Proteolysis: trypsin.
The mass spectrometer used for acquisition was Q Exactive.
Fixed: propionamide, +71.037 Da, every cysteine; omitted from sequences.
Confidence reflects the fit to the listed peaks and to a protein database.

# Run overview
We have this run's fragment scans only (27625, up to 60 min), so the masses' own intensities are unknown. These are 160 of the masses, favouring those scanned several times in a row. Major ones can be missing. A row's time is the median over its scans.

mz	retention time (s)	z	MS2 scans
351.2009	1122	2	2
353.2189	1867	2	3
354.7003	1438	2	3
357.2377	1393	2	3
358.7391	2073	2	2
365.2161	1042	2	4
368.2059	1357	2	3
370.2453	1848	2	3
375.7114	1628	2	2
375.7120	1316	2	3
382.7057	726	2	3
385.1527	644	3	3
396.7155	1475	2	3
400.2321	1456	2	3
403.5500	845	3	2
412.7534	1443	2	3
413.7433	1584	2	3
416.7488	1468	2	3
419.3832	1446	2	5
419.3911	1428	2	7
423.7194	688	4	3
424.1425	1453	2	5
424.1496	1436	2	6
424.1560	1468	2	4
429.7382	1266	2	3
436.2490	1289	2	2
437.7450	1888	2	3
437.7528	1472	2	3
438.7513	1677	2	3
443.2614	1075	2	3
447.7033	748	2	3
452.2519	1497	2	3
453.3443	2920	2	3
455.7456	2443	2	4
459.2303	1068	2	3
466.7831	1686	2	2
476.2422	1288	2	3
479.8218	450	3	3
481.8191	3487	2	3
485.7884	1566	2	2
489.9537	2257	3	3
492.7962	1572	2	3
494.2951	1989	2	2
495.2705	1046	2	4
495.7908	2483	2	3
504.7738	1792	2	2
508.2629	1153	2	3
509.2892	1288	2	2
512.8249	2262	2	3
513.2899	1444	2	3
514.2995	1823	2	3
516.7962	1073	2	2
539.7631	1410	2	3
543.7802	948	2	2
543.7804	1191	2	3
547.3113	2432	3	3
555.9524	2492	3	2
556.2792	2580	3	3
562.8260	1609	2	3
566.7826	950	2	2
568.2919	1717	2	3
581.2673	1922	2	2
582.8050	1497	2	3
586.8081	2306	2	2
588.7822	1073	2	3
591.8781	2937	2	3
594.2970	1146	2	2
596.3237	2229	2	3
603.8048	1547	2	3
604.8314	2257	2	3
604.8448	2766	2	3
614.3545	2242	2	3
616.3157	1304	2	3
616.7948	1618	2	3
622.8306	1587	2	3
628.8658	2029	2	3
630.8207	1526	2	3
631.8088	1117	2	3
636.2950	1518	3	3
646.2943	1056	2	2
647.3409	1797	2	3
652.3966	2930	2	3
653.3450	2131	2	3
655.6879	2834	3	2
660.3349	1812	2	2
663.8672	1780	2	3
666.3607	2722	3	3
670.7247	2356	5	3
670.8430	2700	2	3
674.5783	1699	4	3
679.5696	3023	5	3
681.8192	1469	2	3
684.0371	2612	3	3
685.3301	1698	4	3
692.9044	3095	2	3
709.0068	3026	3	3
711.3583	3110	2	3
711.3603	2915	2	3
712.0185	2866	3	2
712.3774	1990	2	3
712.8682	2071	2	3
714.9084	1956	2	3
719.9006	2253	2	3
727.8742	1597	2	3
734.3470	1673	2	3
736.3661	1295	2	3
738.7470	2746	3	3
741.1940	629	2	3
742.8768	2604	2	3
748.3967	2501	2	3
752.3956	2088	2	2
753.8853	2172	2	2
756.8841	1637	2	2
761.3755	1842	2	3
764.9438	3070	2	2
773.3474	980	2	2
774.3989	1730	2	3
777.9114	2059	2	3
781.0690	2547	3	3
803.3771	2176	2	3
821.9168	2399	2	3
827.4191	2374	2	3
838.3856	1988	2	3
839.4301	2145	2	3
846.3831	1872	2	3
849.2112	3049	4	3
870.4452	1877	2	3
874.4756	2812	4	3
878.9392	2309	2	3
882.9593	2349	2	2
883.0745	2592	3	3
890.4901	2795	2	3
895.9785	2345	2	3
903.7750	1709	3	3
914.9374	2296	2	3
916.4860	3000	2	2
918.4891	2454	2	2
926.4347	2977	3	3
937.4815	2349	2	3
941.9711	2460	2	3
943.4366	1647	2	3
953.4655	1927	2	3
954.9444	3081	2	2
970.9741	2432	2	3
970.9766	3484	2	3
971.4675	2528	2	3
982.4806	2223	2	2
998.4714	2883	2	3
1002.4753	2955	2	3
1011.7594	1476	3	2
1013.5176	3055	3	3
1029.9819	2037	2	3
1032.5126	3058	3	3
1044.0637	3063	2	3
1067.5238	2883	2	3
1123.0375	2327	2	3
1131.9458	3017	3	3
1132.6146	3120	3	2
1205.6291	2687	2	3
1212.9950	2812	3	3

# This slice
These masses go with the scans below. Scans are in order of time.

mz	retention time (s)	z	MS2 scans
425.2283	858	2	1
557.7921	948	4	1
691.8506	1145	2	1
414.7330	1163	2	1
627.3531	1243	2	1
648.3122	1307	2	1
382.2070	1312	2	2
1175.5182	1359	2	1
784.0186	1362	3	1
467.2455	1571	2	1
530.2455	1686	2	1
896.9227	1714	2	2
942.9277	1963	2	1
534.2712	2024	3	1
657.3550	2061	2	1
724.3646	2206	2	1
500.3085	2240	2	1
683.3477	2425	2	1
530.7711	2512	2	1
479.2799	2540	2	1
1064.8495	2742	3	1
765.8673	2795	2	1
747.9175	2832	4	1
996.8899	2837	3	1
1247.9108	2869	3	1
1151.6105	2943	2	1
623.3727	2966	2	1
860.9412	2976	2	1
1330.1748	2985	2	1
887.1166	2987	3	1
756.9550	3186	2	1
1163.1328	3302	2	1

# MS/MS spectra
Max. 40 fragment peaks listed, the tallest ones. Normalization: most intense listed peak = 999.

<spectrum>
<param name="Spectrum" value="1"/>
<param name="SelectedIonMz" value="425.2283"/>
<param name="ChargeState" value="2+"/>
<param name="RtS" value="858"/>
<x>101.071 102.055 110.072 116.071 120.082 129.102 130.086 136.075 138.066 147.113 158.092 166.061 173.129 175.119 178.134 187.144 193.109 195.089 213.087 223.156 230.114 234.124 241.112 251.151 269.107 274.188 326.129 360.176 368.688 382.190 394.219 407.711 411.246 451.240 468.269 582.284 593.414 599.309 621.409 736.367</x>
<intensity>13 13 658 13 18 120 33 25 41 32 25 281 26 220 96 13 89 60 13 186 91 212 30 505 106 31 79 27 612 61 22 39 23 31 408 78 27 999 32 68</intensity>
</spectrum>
Peptide: LHMGHVR (confident)
Peak annotations: y5 599.31, immonium H 110.07, y6++ 368.69, b2 251.15, y4 468.27, y1 175.12, a2 223.16, int. HM 269.11, int. HMG 326.13, y5-NH3 582.28, y6 736.37, b3 382.19, int. GH 195.09, y2 274.19, y4-NH3 451.24, int. HM-CO 241.11, y6-NH3++ 360.18, y1-NH3 158.09, y3 411.25, y3-NH3 394.22

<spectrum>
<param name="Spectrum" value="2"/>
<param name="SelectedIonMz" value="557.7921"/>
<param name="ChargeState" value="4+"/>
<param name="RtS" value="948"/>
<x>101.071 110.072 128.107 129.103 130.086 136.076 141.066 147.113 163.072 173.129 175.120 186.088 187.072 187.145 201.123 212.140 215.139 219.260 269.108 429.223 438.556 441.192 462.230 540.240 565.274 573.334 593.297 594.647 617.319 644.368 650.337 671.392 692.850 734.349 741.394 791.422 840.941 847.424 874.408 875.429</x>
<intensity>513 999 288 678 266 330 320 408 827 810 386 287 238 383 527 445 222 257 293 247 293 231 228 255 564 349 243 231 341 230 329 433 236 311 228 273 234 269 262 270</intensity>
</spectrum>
Peptide: RGQHALQQHEQAAQAVQQAK at M+1 (probable)
Peak annotations: immonium H 110.07, y1-H2O 129.10, y2-NH3 201.12, immonium Q 101.07, y1 147.11, y5 573.33, b11+++ 438.56, b7 791.42, y1-NH3 130.09, b10++ 593.30, b12++ 692.85, y6 644.37, b12+++ 462.23

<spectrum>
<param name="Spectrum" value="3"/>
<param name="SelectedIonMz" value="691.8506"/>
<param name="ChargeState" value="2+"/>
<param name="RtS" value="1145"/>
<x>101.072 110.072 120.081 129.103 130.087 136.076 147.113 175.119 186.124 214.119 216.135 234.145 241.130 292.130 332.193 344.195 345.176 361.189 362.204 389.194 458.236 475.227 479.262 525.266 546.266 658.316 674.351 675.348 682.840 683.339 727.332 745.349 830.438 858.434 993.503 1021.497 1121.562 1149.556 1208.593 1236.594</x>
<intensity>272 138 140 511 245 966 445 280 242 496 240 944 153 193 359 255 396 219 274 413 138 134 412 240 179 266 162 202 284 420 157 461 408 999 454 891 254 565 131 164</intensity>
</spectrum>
Peptide: no reliable match

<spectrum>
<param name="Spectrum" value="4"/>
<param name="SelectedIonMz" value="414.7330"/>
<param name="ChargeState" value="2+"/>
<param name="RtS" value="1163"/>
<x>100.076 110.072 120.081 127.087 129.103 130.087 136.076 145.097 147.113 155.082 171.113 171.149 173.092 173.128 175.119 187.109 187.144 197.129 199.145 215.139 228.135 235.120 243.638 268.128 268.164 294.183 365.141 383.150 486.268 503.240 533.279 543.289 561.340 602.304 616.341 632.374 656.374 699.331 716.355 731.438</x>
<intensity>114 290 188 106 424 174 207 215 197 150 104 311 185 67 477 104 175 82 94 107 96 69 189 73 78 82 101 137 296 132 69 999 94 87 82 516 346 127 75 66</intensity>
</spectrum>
Peptide: ATIGPVDR (confident)
Peak annotations: y5 543.29, y1 175.12, y6 656.37, y4 486.27, a2 145.10, y4++ 243.64, b2 173.09, int. TI-CO 187.14, b2-H2O 155.08, int. TI 215.14, int. IG 171.11, int. PV 197.13, b3-H2O 268.16

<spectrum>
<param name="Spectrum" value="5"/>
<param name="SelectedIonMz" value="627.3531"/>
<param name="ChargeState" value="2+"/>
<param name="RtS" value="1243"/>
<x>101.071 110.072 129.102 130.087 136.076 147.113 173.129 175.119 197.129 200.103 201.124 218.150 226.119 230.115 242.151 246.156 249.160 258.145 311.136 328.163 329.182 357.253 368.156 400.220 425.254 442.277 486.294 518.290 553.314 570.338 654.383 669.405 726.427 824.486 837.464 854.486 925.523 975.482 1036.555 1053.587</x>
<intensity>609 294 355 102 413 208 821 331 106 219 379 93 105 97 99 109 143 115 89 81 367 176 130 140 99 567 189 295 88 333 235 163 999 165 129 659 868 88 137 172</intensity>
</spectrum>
Peptide: SLQAQGVQPVAR (confident)
Peak annotations: y7 726.43, y9 925.52, a2 173.13, y8 854.49, immonium Q 101.07, y4 442.28, b2 201.12, b3 329.18, y5 570.34, y1 175.12, int. QA 200.10, y10 1053.59, y6 669.41, b4 400.22, y10-NH3 1036.56, y8-NH3 837.46, y2 246.16, int. PV 197.13, int. QP 226.12, y4-NH3 425.25, int. LQ 242.15, y5-NH3 553.31, int. QAQ 328.16

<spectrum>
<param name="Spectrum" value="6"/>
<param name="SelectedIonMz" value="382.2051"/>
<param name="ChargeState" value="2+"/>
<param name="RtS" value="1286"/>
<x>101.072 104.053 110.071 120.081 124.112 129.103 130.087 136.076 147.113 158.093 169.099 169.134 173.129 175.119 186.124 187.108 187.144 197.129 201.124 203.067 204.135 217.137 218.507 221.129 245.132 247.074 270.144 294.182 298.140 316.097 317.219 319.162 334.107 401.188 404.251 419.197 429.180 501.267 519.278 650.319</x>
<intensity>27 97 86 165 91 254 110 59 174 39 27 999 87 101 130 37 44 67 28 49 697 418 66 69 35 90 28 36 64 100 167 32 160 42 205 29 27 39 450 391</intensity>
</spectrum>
Peptide: LMDSIGK (confident)
Peak annotations: y2 204.14, y5 519.28, a2 217.14, y6 650.32, y1-H2O 129.10, y4 404.25, y1 147.11, y3 317.22, int. MDS 334.11, y2-H2O 186.12, y1-NH3 130.09, int. MDS-H2O 316.10, immonium M 104.05, int. MD 247.07, int. SI-CO 173.13, int. DS 203.07, y5-H2O 501.27, y2-NH3 187.11, b2 245.13, int. SI 201.12, b4-H2O 429.18

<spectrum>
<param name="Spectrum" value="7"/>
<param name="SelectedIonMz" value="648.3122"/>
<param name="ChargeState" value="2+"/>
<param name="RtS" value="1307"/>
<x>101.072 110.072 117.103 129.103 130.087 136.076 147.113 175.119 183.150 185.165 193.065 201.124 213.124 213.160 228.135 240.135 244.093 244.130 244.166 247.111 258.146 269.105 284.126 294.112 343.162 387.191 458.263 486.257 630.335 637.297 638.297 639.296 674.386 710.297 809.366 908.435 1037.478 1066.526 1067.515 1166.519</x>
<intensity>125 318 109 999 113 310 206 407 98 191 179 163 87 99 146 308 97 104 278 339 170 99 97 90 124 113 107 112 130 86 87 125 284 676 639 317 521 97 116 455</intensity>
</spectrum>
Peptide: KEEVVGSEMMR at M+1 (confident)
Peak annotations: y6 710.30, y7 809.37, y9 1037.48, y10 1166.52, y1 175.12, y8 908.44, b2-H2O 240.14, b2 258.15, prec-NH3++ 639.30, b3 387.19, b4 486.26, a4 458.26, int. VGS 244.13

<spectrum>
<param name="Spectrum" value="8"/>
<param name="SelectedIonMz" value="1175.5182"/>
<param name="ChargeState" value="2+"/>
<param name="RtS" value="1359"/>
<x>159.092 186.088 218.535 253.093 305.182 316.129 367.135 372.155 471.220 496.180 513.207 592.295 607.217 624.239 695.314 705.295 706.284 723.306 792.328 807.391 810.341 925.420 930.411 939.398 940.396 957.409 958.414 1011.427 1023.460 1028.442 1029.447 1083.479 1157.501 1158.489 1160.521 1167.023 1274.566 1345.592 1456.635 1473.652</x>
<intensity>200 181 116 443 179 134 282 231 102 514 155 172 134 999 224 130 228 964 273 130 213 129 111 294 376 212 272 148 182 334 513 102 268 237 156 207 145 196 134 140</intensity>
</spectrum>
Peptide: GQWEYNVQANHSESQGTEGTK (confident)
Peak annotations: immonium W 159.09, y13 1345.59, y10 1023.46, b2 186.09, y3 305.18, y6 592.30, y11 1160.52, y12 1274.57, y14 1473.65, y14-NH3 1456.64, y8 807.39, y17++ 925.42

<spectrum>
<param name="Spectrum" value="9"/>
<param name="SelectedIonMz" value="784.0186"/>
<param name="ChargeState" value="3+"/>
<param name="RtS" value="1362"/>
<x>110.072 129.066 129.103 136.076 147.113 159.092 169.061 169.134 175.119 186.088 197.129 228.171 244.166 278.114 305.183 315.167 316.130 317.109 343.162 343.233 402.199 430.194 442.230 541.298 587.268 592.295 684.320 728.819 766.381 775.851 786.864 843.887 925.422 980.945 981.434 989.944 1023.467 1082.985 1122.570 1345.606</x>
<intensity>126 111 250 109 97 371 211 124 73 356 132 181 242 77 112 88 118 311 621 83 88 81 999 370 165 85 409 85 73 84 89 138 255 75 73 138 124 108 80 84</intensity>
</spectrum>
Same neutral mass as scan 8, in a different charge state and at about the same time. The peaks in common include that scan's b2, y3, y6, y10, y13 and y17++.
Peptide: GQWEYNVQANHSESQGTEGTK (confident)
Peak annotations: immonium W 159.09, b2 186.09, y17++ 925.42, y1-H2O 129.10, b2-NH3 169.06, y16++ 843.89, y18++ 989.94, immonium H 110.07, y10 1023.47, y3 305.18, immonium Y 136.08, y19++ 1082.99, y1 147.11, y15++ 786.86, y6 592.30, y14-NH3++ 728.82, y13 1345.61, y18-H2O++ 980.95, y18-NH3++ 981.43

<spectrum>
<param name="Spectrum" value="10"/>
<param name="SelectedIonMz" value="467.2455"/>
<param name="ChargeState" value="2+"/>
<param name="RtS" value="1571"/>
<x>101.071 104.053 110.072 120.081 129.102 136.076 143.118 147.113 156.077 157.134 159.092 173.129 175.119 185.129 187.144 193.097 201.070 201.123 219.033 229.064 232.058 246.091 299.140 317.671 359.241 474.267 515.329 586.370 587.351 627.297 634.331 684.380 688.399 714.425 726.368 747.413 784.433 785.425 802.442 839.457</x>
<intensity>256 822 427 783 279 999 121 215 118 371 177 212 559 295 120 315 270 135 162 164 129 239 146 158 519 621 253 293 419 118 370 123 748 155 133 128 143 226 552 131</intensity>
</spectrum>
Peptide: MNTLDAIR (possible); or MNTLDALR (possible)
Leucine and isoleucine cannot be told apart here.
Peak annotations, taking the likeliest candidate: immonium M 104.05, y6 688.40, y4 474.27, y1 175.12, y7 802.44, y3 359.24, y5 587.35, int. AI-CO 157.13, int. AI 185.13, b2 246.09, b2-NH3 229.06, y7-H2O 784.43

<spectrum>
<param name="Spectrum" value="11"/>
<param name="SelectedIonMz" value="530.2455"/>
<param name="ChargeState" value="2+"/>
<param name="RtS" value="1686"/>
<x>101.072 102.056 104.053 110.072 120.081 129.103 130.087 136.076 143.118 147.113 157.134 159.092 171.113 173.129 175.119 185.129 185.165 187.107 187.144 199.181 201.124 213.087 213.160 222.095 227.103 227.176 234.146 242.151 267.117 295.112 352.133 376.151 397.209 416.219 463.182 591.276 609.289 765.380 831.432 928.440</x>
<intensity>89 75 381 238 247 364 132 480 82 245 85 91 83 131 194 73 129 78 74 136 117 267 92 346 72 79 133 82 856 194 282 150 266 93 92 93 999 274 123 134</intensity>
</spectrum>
Peptide: MYGVPDYSK (confident)
Peak annotations: y5 609.29, a2 267.12, immonium Y 136.08, immonium M 104.05, y1-H2O 129.10, b3 352.13, y7 765.38, int. PD 213.09, y3 397.21, y1 147.11, b2 295.11, int. PDY 376.15, y8 928.44, y2 234.15, y1-NH3 130.09, y5-H2O 591.28, int. PDYS 463.18

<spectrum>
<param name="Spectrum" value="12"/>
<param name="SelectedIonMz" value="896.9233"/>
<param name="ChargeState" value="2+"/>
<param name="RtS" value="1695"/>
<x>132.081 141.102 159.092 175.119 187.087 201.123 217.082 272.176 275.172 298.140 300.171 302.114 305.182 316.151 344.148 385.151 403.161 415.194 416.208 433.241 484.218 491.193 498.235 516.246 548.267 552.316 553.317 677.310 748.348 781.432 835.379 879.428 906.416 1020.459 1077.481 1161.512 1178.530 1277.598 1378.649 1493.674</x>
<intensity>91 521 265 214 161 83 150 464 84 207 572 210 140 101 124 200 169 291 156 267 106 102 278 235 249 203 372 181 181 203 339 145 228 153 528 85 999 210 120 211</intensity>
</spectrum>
Peptide: LWDTVTGNASAEDQSAK (confident)
Peak annotations: y12 1178.53, b2 300.17, y11 1077.48, a2 272.18, y8 835.38, b3 415.19, b4-H2O 498.24, y4 433.24, immonium W 159.09, y5 548.27, b4 516.25, y9 906.42, y15 1493.67, int. WD 302.11, y13 1277.60, int. DTV-H2O 298.14, int. WDT-H2O 385.15, y7 748.35, y6 677.31, int. WDT 403.16, y10 1020.46, int. DT 217.08, y3 305.18, y14 1378.65, int. DTV 316.15, y12-NH3 1161.51, y2-NH3 201.12

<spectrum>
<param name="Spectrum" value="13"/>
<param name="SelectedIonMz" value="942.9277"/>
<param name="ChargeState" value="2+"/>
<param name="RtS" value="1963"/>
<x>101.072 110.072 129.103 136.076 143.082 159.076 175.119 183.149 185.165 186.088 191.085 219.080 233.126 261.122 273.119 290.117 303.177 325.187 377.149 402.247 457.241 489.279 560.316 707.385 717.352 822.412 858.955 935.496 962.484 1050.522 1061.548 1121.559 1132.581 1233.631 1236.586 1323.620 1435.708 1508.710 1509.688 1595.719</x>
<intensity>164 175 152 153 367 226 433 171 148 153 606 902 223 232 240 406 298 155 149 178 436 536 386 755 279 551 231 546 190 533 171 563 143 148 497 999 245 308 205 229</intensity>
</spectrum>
Peptide: SMASGQSDADLDFASVQR (confident)
Peak annotations: y12 1323.62, b2 219.08, y6 707.39, a2 191.09, y10 1121.56, y7 822.41, y8 935.50, y4 489.28, y9 1050.52, y11 1236.59, y1 175.12, b3 290.12, y5 560.32, y14 1508.71, y2 303.18, int. SGQ 273.12, y15 1595.72, int. AS 159.08, y3 402.25, immonium Q 101.07, int. GQ 186.09, b4 377.15

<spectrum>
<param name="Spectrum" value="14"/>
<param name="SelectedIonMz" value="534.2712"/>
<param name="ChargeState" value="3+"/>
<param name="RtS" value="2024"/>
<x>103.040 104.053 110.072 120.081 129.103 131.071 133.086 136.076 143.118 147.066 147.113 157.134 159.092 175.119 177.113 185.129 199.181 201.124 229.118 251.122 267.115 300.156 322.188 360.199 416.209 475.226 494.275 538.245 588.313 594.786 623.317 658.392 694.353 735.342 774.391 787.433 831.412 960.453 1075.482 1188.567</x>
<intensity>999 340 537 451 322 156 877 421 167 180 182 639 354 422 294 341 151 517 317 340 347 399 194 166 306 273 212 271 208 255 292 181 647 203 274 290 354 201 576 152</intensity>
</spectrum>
Peptide: LADLIDEHAETFAR (confident)
Peak annotations: y6 694.35, a2 157.13, y9 1075.48, immonium H 110.07, int. DL-CO 201.12, immonium F 120.08, y1 175.12, b3 300.16, y7 831.41, b2 185.13, int. DL 229.12, y7++ 416.21, y5 623.32, y9++ 538.25, y10++ 594.79, y4 494.28, y8 960.45, y10 1188.57

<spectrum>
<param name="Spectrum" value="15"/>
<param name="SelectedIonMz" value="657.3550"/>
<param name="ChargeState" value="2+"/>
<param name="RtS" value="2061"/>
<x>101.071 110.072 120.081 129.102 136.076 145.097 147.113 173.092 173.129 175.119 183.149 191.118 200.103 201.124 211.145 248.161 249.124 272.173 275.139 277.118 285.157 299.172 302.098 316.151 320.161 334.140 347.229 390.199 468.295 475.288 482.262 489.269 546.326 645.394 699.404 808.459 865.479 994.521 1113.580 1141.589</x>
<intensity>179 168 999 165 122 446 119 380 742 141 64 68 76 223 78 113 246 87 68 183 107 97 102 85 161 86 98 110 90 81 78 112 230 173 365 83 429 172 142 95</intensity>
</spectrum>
Peptide: TVDADIPIVGDAK (confident)
Peak annotations: a2 173.13, y7 699.40, b2 201.12, y1-H2O 129.10, y11 1113.58, y1 147.11, y5 489.27, y4 390.20, int. DAD 302.10, b3 316.15, int. PIVGD 482.26

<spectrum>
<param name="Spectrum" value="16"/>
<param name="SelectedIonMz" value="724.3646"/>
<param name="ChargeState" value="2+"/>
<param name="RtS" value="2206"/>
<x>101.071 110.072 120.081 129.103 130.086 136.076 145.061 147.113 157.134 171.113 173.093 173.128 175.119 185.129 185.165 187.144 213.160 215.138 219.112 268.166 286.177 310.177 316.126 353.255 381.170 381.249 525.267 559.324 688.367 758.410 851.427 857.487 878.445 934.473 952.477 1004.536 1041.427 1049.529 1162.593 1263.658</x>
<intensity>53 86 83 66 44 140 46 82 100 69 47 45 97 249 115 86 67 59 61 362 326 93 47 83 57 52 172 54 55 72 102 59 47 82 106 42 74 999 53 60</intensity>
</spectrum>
Peptide: SGGNQFVTAYIYK (probable)
Peak annotations: immonium Y 136.08, y2 310.18, immonium F 120.08, y1 147.11, y6 758.41, y1-H2O 129.10, y7 857.49, immonium Q 101.07, b4 316.13, b2 145.06, y1-NH3 130.09

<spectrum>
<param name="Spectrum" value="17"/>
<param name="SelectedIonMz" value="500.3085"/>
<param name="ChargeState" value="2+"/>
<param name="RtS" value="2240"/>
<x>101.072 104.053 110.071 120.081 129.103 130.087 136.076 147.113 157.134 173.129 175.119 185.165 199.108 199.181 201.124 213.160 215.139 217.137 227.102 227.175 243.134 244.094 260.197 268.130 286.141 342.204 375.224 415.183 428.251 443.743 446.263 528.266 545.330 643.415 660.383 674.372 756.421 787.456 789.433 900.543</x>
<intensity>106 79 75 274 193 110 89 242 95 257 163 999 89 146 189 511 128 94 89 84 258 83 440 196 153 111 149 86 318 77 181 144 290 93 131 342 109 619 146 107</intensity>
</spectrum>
Peptide: VLLEVADLK (confident)
Peak annotations: a2 185.17, y7 787.46, b2 213.16, y2 260.20, y6 674.37, y4-H2O 428.25, y5 545.33, int. LE 243.13, y1 147.11, y1-H2O 129.10, y4 446.26, int. VAD 286.14, y3 375.22, int. LL-CO 199.18, int. LE-CO 215.14, int. LEV 342.20, y1-NH3 130.09, y8 900.54, int. EVAD 415.18, int. LL 227.18

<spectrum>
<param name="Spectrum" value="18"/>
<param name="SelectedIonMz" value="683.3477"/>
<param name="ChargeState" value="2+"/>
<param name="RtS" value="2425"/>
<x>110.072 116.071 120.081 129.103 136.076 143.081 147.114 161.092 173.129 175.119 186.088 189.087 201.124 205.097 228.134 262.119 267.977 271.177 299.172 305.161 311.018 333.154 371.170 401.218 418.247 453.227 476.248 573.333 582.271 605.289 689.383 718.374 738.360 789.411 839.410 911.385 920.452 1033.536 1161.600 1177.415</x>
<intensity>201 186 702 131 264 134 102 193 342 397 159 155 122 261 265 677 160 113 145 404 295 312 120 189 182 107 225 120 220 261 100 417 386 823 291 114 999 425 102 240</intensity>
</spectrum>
Peptide: FGGALMAIETAER (confident)
Peak annotations: y8 920.45, y7 789.41, immonium F 120.08, b3 262.12, y9 1033.54, y6 718.37, a4 305.16, y1 175.12, b4 333.15, y5 605.29, b2 205.10, y4 476.25, int. GGA 186.09, int. GGAL 299.17, y11 1161.60

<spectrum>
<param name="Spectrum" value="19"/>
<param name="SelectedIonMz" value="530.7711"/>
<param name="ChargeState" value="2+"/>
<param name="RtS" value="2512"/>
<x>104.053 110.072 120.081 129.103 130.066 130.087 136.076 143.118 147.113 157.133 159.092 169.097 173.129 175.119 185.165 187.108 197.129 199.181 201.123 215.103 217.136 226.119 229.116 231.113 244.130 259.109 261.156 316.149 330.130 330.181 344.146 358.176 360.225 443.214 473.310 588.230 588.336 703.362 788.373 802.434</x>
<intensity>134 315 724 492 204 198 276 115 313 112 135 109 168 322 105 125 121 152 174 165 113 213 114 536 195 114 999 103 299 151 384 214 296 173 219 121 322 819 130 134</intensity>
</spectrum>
Peptide: (pyro)-QFVDDLVNK (confident)
Peak annotations: y2 261.16, y6 703.36, immonium F 120.08, a2 231.11, y1-H2O 129.10, int. DDL 344.15, y5 588.34, y1 147.11, int. VDD 330.13, y3 360.23, y4 473.31, b3 358.18, y1-NH3 130.09, y2-NH3 244.13, int. VDDL 443.21, int. VD 215.10, a3 330.18, y7 802.43, int. VD-CO 187.11, b5 588.23, b2 259.11

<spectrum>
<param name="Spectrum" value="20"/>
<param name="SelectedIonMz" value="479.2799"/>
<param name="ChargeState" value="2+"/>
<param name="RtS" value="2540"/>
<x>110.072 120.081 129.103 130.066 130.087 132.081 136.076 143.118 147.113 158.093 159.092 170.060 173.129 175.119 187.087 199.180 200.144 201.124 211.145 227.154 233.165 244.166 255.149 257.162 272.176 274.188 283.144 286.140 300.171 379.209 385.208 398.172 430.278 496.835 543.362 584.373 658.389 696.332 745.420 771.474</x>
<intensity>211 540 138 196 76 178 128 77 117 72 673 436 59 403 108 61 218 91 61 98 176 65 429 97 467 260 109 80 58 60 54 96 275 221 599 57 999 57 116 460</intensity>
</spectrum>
Peptide: WLDLGVVR (confident)
Peak annotations: y6 658.39, immonium W 159.09, y5 543.36, a2 272.18, y7 771.47, y1 175.12, y4 430.28, y2 274.19, y2-NH3 257.16, int. DLG 286.14, y1-NH3 158.09, b2 300.17, int. DLGV 385.21

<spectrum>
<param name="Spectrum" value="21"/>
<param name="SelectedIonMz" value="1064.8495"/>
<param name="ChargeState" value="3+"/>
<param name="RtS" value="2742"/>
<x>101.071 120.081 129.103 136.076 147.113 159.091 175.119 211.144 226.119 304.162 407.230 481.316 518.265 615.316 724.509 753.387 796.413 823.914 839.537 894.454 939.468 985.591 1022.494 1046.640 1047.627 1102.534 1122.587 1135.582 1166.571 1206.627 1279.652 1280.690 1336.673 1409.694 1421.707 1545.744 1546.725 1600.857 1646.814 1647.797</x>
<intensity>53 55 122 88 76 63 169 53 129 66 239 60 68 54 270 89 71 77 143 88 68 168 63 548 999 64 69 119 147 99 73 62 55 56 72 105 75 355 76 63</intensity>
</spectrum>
Peptide: KNPQADVWYGGTLDPQSQAGEMGLLQPYK at M+1 (likely); or KNPQADVWYGGTLDPQ(deam)SQAGEMGLLQPYK (unlikely)
Deamidation and a 13C precursor both add about 1 Da.
Peak annotations, taking the likeliest candidate: y3 407.23, b2-NH3 226.12, y1-H2O 129.10, y10 1135.58, b14 1545.74, y11 1206.63, b7 753.39, immonium Y 136.08, y15++ 823.91, y15 1646.81, y1 147.11, y13 1421.71, b8 939.47, y4-NH3 518.27, b9 1102.53, immonium W 159.09, immonium Q 101.07

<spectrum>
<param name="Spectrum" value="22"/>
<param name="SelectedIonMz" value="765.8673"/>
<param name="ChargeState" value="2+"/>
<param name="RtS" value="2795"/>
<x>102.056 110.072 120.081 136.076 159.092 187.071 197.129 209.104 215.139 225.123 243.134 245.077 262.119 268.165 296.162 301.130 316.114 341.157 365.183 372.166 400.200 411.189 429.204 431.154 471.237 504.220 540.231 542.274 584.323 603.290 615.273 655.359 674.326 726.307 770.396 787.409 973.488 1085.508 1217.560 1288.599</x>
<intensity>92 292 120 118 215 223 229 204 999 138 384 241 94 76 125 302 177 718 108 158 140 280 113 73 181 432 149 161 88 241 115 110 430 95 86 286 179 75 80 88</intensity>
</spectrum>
Peptide: ELADEWLAVYHAN (confident)
Peak annotations: a2 215.14, y3 341.16, y4 504.22, y6 674.33, b2 243.13, int. YH 301.13, immonium H 110.07, y7 787.41, b4-H2O 411.19, int. DE 245.08, y5 603.29, y2-NH3 187.07, immonium W 159.09, int. HA 209.10, int. AVYH 471.24, y8 973.49, int. ADE 316.11, int. YHA 372.17, b5-H2O 540.23, int. VYH 400.20, b2-H2O 225.12, b3-H2O 296.16, immonium Y 136.08, b6-H2O 726.31, a1 102.06, y11 1288.60, y10 1217.56, y9-NH3 1085.51, int. DEW 431.15

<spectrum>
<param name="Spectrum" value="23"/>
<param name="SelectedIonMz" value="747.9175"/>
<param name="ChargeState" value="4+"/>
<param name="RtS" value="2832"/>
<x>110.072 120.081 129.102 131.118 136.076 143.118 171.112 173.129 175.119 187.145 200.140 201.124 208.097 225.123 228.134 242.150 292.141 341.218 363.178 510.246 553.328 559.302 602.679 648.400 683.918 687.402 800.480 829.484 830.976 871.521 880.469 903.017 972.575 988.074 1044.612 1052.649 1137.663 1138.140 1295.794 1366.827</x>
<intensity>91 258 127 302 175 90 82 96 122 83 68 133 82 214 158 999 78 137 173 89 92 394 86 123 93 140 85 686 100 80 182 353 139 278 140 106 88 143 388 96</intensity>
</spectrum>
Peptide: IQVTGSEGELGIFPGHAPLLTAIKPGMVR (confident)
Peak annotations: b2 242.15, y16++ 829.48, y5 559.30, y12 1295.79, y17++ 903.02, y19++ 988.07, immonium F 120.08, b2-NH3 225.12, int. PGHA 363.18, int. QV 228.13, y6 687.40, y20++ 1044.61, y9 972.58, b3 341.22, int. VT 201.12, y12++ 648.40, y1 175.12, y13 1366.83, int. VT-CO 173.13, y13++ 683.92, y16+++ 553.33, immonium H 110.07, int. LG-CO 143.12, y7 800.48, int. LG 171.11, y8 871.52, int. PGH 292.14, int. QV-CO 200.14

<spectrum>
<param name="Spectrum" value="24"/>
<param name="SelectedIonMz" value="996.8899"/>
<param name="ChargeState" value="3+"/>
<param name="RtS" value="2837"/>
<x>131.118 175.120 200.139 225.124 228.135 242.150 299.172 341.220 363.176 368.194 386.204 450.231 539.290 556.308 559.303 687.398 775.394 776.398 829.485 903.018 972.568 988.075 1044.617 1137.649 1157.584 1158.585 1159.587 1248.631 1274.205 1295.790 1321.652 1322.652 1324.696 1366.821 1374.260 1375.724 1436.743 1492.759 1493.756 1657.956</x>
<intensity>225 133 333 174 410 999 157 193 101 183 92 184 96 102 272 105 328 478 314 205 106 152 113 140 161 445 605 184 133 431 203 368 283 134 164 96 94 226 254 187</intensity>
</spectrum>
The same neutral mass as scan 23, at another charge and at about the same time. Recurring here: scan 23's y6, y9, y12, y13, y16++, y17++, y19++ and y20++.
Peptide: IQVTGSEGELGIFPGHAPLLTAIKPGMVR (confident)
Peak annotations: b2 242.15, y12 1295.79, int. QV 228.14, int. QV-CO 200.14, y16++ 829.49, y5 559.30, y17++ 903.02, b3 341.22, y16 1657.96, b2-NH3 225.12, y27++ 1374.26, y19++ 988.08, y22++ 1137.65, y13 1366.82, y1 175.12, y25++ 1274.21, y20++ 1044.62, y9 972.57, y6 687.40, int. PGHA 363.18, int. QVTG 386.20

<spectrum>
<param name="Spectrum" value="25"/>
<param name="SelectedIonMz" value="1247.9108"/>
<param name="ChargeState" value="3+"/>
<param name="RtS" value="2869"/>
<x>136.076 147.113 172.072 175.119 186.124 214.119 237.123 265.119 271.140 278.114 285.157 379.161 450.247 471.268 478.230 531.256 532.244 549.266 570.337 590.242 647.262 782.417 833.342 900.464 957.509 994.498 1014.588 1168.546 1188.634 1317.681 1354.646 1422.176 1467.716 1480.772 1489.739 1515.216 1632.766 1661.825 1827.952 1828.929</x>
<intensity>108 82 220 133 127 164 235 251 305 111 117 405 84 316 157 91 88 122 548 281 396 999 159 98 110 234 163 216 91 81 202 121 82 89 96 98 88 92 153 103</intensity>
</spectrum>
Peptide: TYNVAYWGNNYYDVNELGHISVCPDPDVPQAR at M+1 (probable)
Peak annotations: y7 782.42, y5 570.34, b3 379.16, y4 471.27, b2 265.12, a2 237.12, y9 994.50, int. GN 172.07, y10 1168.55, y12 1354.65, int. NV 214.12, b4 478.23, y1 175.12, int. NV-CO 186.12, b5 549.27, int. NVA 285.16, int. YN 278.11, immonium Y 136.08, y15 1661.83, b5-H2O 531.26, b5-NH3 532.24, y13 1467.72

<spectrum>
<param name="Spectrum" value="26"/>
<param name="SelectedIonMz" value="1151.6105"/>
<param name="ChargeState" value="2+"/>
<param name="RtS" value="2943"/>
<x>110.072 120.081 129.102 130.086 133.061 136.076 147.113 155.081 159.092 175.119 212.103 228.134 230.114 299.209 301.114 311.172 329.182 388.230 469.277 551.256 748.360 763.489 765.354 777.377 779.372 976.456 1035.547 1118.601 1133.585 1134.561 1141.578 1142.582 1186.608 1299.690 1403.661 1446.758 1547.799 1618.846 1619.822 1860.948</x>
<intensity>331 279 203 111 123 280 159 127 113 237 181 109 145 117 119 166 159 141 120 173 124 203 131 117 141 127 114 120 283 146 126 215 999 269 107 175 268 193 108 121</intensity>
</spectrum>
Peptide: QTVINQATFLPIASEVSDVNR (confident)
Peak annotations: y11 1186.61, immonium F 120.08, y12 1299.69, y14 1547.80, y1 175.12, y15 1618.85, b2-H2O 212.10, y13 1446.76, b3-H2O 311.17, b3 329.18, b2 230.11, y3 388.23, y17 1860.95, int. IN 228.13

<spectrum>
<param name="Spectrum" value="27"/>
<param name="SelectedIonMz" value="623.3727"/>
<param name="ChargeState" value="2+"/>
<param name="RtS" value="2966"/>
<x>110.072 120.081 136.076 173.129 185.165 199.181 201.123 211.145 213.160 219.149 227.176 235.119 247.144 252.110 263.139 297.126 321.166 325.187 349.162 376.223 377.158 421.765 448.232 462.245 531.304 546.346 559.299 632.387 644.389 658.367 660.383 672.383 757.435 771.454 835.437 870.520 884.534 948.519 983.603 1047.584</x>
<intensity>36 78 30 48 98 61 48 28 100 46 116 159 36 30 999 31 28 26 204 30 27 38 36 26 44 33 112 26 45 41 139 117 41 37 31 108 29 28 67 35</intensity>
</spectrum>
Peptide: LVVPHNPIIPF (confident)
Peak annotations: y2 263.14, int. PHN 349.16, int. PH 235.12, b6 660.38, int. PHNPII 672.38, int. II 227.18, int. PHNPI 559.30, b8 870.52, b2 213.16, a2 185.17, immonium F 120.08, b9 983.60, int. II-CO 199.18, b7 757.44, int. VPHN 448.23, immonium H 110.07, y3 376.22, int. HN 252.11, int. PI 211.15, int. NPI 325.19, a6 632.39, int. HNPI 462.25

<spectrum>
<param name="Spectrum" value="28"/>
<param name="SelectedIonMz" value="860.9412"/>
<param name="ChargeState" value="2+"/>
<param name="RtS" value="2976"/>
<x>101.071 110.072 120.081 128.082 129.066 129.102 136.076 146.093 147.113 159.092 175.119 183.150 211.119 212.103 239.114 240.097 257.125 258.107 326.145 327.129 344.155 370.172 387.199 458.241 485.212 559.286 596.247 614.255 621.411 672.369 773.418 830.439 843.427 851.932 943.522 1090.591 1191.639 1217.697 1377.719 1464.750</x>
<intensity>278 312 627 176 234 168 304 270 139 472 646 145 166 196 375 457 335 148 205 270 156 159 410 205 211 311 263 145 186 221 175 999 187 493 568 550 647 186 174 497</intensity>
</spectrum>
Peptide: QQSWTFLGTLTAPDR (confident)
Peak annotations: y8 830.44, y11 1191.64, y1 175.12, immonium F 120.08, y9 943.52, y10 1090.59, y13 1464.75, prec-H2O++ 851.93, immonium W 159.09, b2-NH3 240.10, y3 387.20, b2-H2O 239.11, b2 257.13, y5 559.29, a1 101.07, b3-NH3 327.13, y6 672.37, y4 458.24, b3-H2O 326.15, y7 773.42, y12 1377.72, y3-NH3 370.17, b3 344.16, b5-NH3 614.26

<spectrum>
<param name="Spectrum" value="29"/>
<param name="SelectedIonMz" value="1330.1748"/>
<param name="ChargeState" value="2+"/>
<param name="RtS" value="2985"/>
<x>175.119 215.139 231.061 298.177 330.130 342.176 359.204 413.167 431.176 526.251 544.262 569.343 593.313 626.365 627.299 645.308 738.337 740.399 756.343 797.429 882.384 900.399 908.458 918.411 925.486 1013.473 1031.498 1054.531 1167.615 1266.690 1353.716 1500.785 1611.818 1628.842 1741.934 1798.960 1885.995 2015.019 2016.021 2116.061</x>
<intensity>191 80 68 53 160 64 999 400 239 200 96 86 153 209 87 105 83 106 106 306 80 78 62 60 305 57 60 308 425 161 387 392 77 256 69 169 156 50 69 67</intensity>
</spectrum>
Peptide: DDVTLTESGLQFSVLEQGNGPIPSR (probable)
Peak annotations: y3 359.20, y11 1167.62, b4-H2O 413.17, y14 1500.79, y13 1353.72, y10 1054.53, y8 797.43, y9 925.49, y15 1628.84, b4 431.18, y6 626.37, b5-H2O 526.25, y1 175.12, y17 1798.96, y12 1266.69, b3 330.13, y18 1886.00, y7 740.40, b7-H2O 756.34, b6 645.31, b5 544.26, b6-H2O 627.30, y5 569.34, int. TL 215.14, b9-H2O 900.40, y15-NH3 1611.82, y16 1741.93, y19 isotope 2016.02, b2 231.06, y20 2116.06, y3-NH3 342.18, y9-NH3 908.46, b9 918.41, b10 1031.50, b10-H2O 1013.47, int. IPS 298.18, y19 2015.02

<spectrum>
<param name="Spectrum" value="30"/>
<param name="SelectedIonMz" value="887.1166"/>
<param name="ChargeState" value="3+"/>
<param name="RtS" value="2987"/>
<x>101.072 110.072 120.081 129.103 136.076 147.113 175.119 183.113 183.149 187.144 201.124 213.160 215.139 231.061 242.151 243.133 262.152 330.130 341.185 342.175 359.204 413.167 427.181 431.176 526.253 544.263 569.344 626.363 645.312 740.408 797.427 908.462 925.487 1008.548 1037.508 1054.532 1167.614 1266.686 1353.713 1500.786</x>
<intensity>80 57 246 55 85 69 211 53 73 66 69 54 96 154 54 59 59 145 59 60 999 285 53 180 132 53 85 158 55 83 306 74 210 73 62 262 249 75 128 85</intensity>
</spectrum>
The same neutral mass as scan 29, in a different charge state and at about the same time. Recurring here: scan 29's y7, y8, y9, y10, y11, y12, y13 and y14.
Peptide: DDVTLTESGLQFSVLEQGNGPIPSR (confident)
Peak annotations: y3 359.20, y8 797.43, b4-H2O 413.17, y10 1054.53, y11 1167.61, immonium F 120.08, y1 175.12, y9 925.49, b4 431.18, y6 626.36, b2 231.06, b3 330.13, b5-H2O 526.25, y13 1353.71, int. TL 215.14, y5 569.34, y14 1500.79, y7 740.41, immonium Q 101.07, y12 1266.69, y9-NH3 908.46, int. VT 201.12, int. TL-CO 187.14, y10-NH3 1037.51, y3-NH3 342.18, y2 262.15, int. LE 243.13, b6 645.31, int. VL 213.16, int. LQ 242.15, b5 544.26, int. VT-H2O 183.11

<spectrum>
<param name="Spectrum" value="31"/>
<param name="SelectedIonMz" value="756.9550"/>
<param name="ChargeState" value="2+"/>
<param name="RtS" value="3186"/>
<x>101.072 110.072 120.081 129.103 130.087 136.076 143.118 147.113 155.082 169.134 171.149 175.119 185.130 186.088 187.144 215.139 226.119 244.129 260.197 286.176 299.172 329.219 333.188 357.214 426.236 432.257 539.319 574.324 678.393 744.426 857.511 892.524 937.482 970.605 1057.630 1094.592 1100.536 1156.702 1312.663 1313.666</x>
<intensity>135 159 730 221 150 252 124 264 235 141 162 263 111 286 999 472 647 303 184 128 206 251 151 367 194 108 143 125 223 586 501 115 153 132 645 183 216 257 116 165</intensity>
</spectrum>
Peptide: ATALVSILGLNDVVK (confident)
Peak annotations: b3-H2O 226.12, y10 1057.63, y7 744.43, y8 857.51, b4 357.21, b3 244.13, y1 147.11, y11 1156.70, a4 329.22, b2-H2O 155.08, y1-H2O 129.10, y1-NH3 130.09, y9 970.61, int. TAL 286.18, y5 574.32

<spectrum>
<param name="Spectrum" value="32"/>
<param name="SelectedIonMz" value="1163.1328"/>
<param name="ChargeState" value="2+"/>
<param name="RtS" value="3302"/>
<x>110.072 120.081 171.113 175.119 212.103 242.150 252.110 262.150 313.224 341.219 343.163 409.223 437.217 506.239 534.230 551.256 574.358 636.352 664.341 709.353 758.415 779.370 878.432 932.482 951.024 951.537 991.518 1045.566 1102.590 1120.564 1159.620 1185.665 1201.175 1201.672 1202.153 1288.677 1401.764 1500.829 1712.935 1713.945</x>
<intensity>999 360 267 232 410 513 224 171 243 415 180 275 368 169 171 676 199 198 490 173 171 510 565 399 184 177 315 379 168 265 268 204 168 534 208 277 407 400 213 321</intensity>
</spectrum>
Peptide: VAAVVDNGVVLESDVNGLLQSVK (possible); or VAAVVDNGVVLQSDVDGLLQSVK (unlikely)
Different peptides fit this precursor.
Peak annotations, taking the likeliest candidate: b3 242.15, b4 341.22, y13 1401.76, y14 1500.83, y12 1288.68, b2 171.11, a4 313.22, y5 574.36, b8-NH3 709.35

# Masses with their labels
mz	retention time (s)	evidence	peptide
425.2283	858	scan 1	LHMGHVR
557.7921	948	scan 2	RGQHALQQHEQAAQAVQQAK at M+1
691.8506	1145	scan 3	unknown
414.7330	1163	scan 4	ATIGPVDR
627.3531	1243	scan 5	SLQAQGVQPVAR
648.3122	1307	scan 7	KEEVVGSEMMR at M+1
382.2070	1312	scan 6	LMDSIGK
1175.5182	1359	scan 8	GQWEYNVQANHSESQGTEGTK
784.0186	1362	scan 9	GQWEYNVQANHSESQGTEGTK
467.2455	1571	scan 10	MNTLDAIR (I or L uncertain)
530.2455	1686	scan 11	MYGVPDYSK
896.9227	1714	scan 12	LWDTVTGNASAEDQSAK
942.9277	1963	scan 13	SMASGQSDADLDFASVQR
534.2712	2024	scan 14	LADLIDEHAETFAR
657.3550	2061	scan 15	TVDADIPIVGDAK
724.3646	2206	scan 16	SGGNQFVTAYIYK
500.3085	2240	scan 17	VLLEVADLK
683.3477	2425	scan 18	FGGALMAIETAER
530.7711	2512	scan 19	(pyro)-QFVDDLVNK
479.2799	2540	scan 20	WLDLGVVR
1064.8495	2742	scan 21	KNPQADVWYGGTLDPQSQAGEMGLLQPYK at M+1 (uncertain)
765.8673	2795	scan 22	ELADEWLAVYHAN
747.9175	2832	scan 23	IQVTGSEGELGIFPGHAPLLTAIKPGMVR
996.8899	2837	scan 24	IQVTGSEGELGIFPGHAPLLTAIKPGMVR
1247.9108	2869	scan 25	TYNVAYWGNNYYDVNELGHISVCPDPDVPQAR at M+1
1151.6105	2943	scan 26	QTVINQATFLPIASEVSDVNR
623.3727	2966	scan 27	LVVPHNPIIPF
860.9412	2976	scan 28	QQSWTFLGTLTAPDR
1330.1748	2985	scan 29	DDVTLTESGLQFSVLEQGNGPIPSR
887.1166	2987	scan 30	DDVTLTESGLQFSVLEQGNGPIPSR
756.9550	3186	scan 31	ATALVSILGLNDVVK
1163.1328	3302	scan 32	VAAVVDNGVVLESDVNGLLQSVK (uncertain)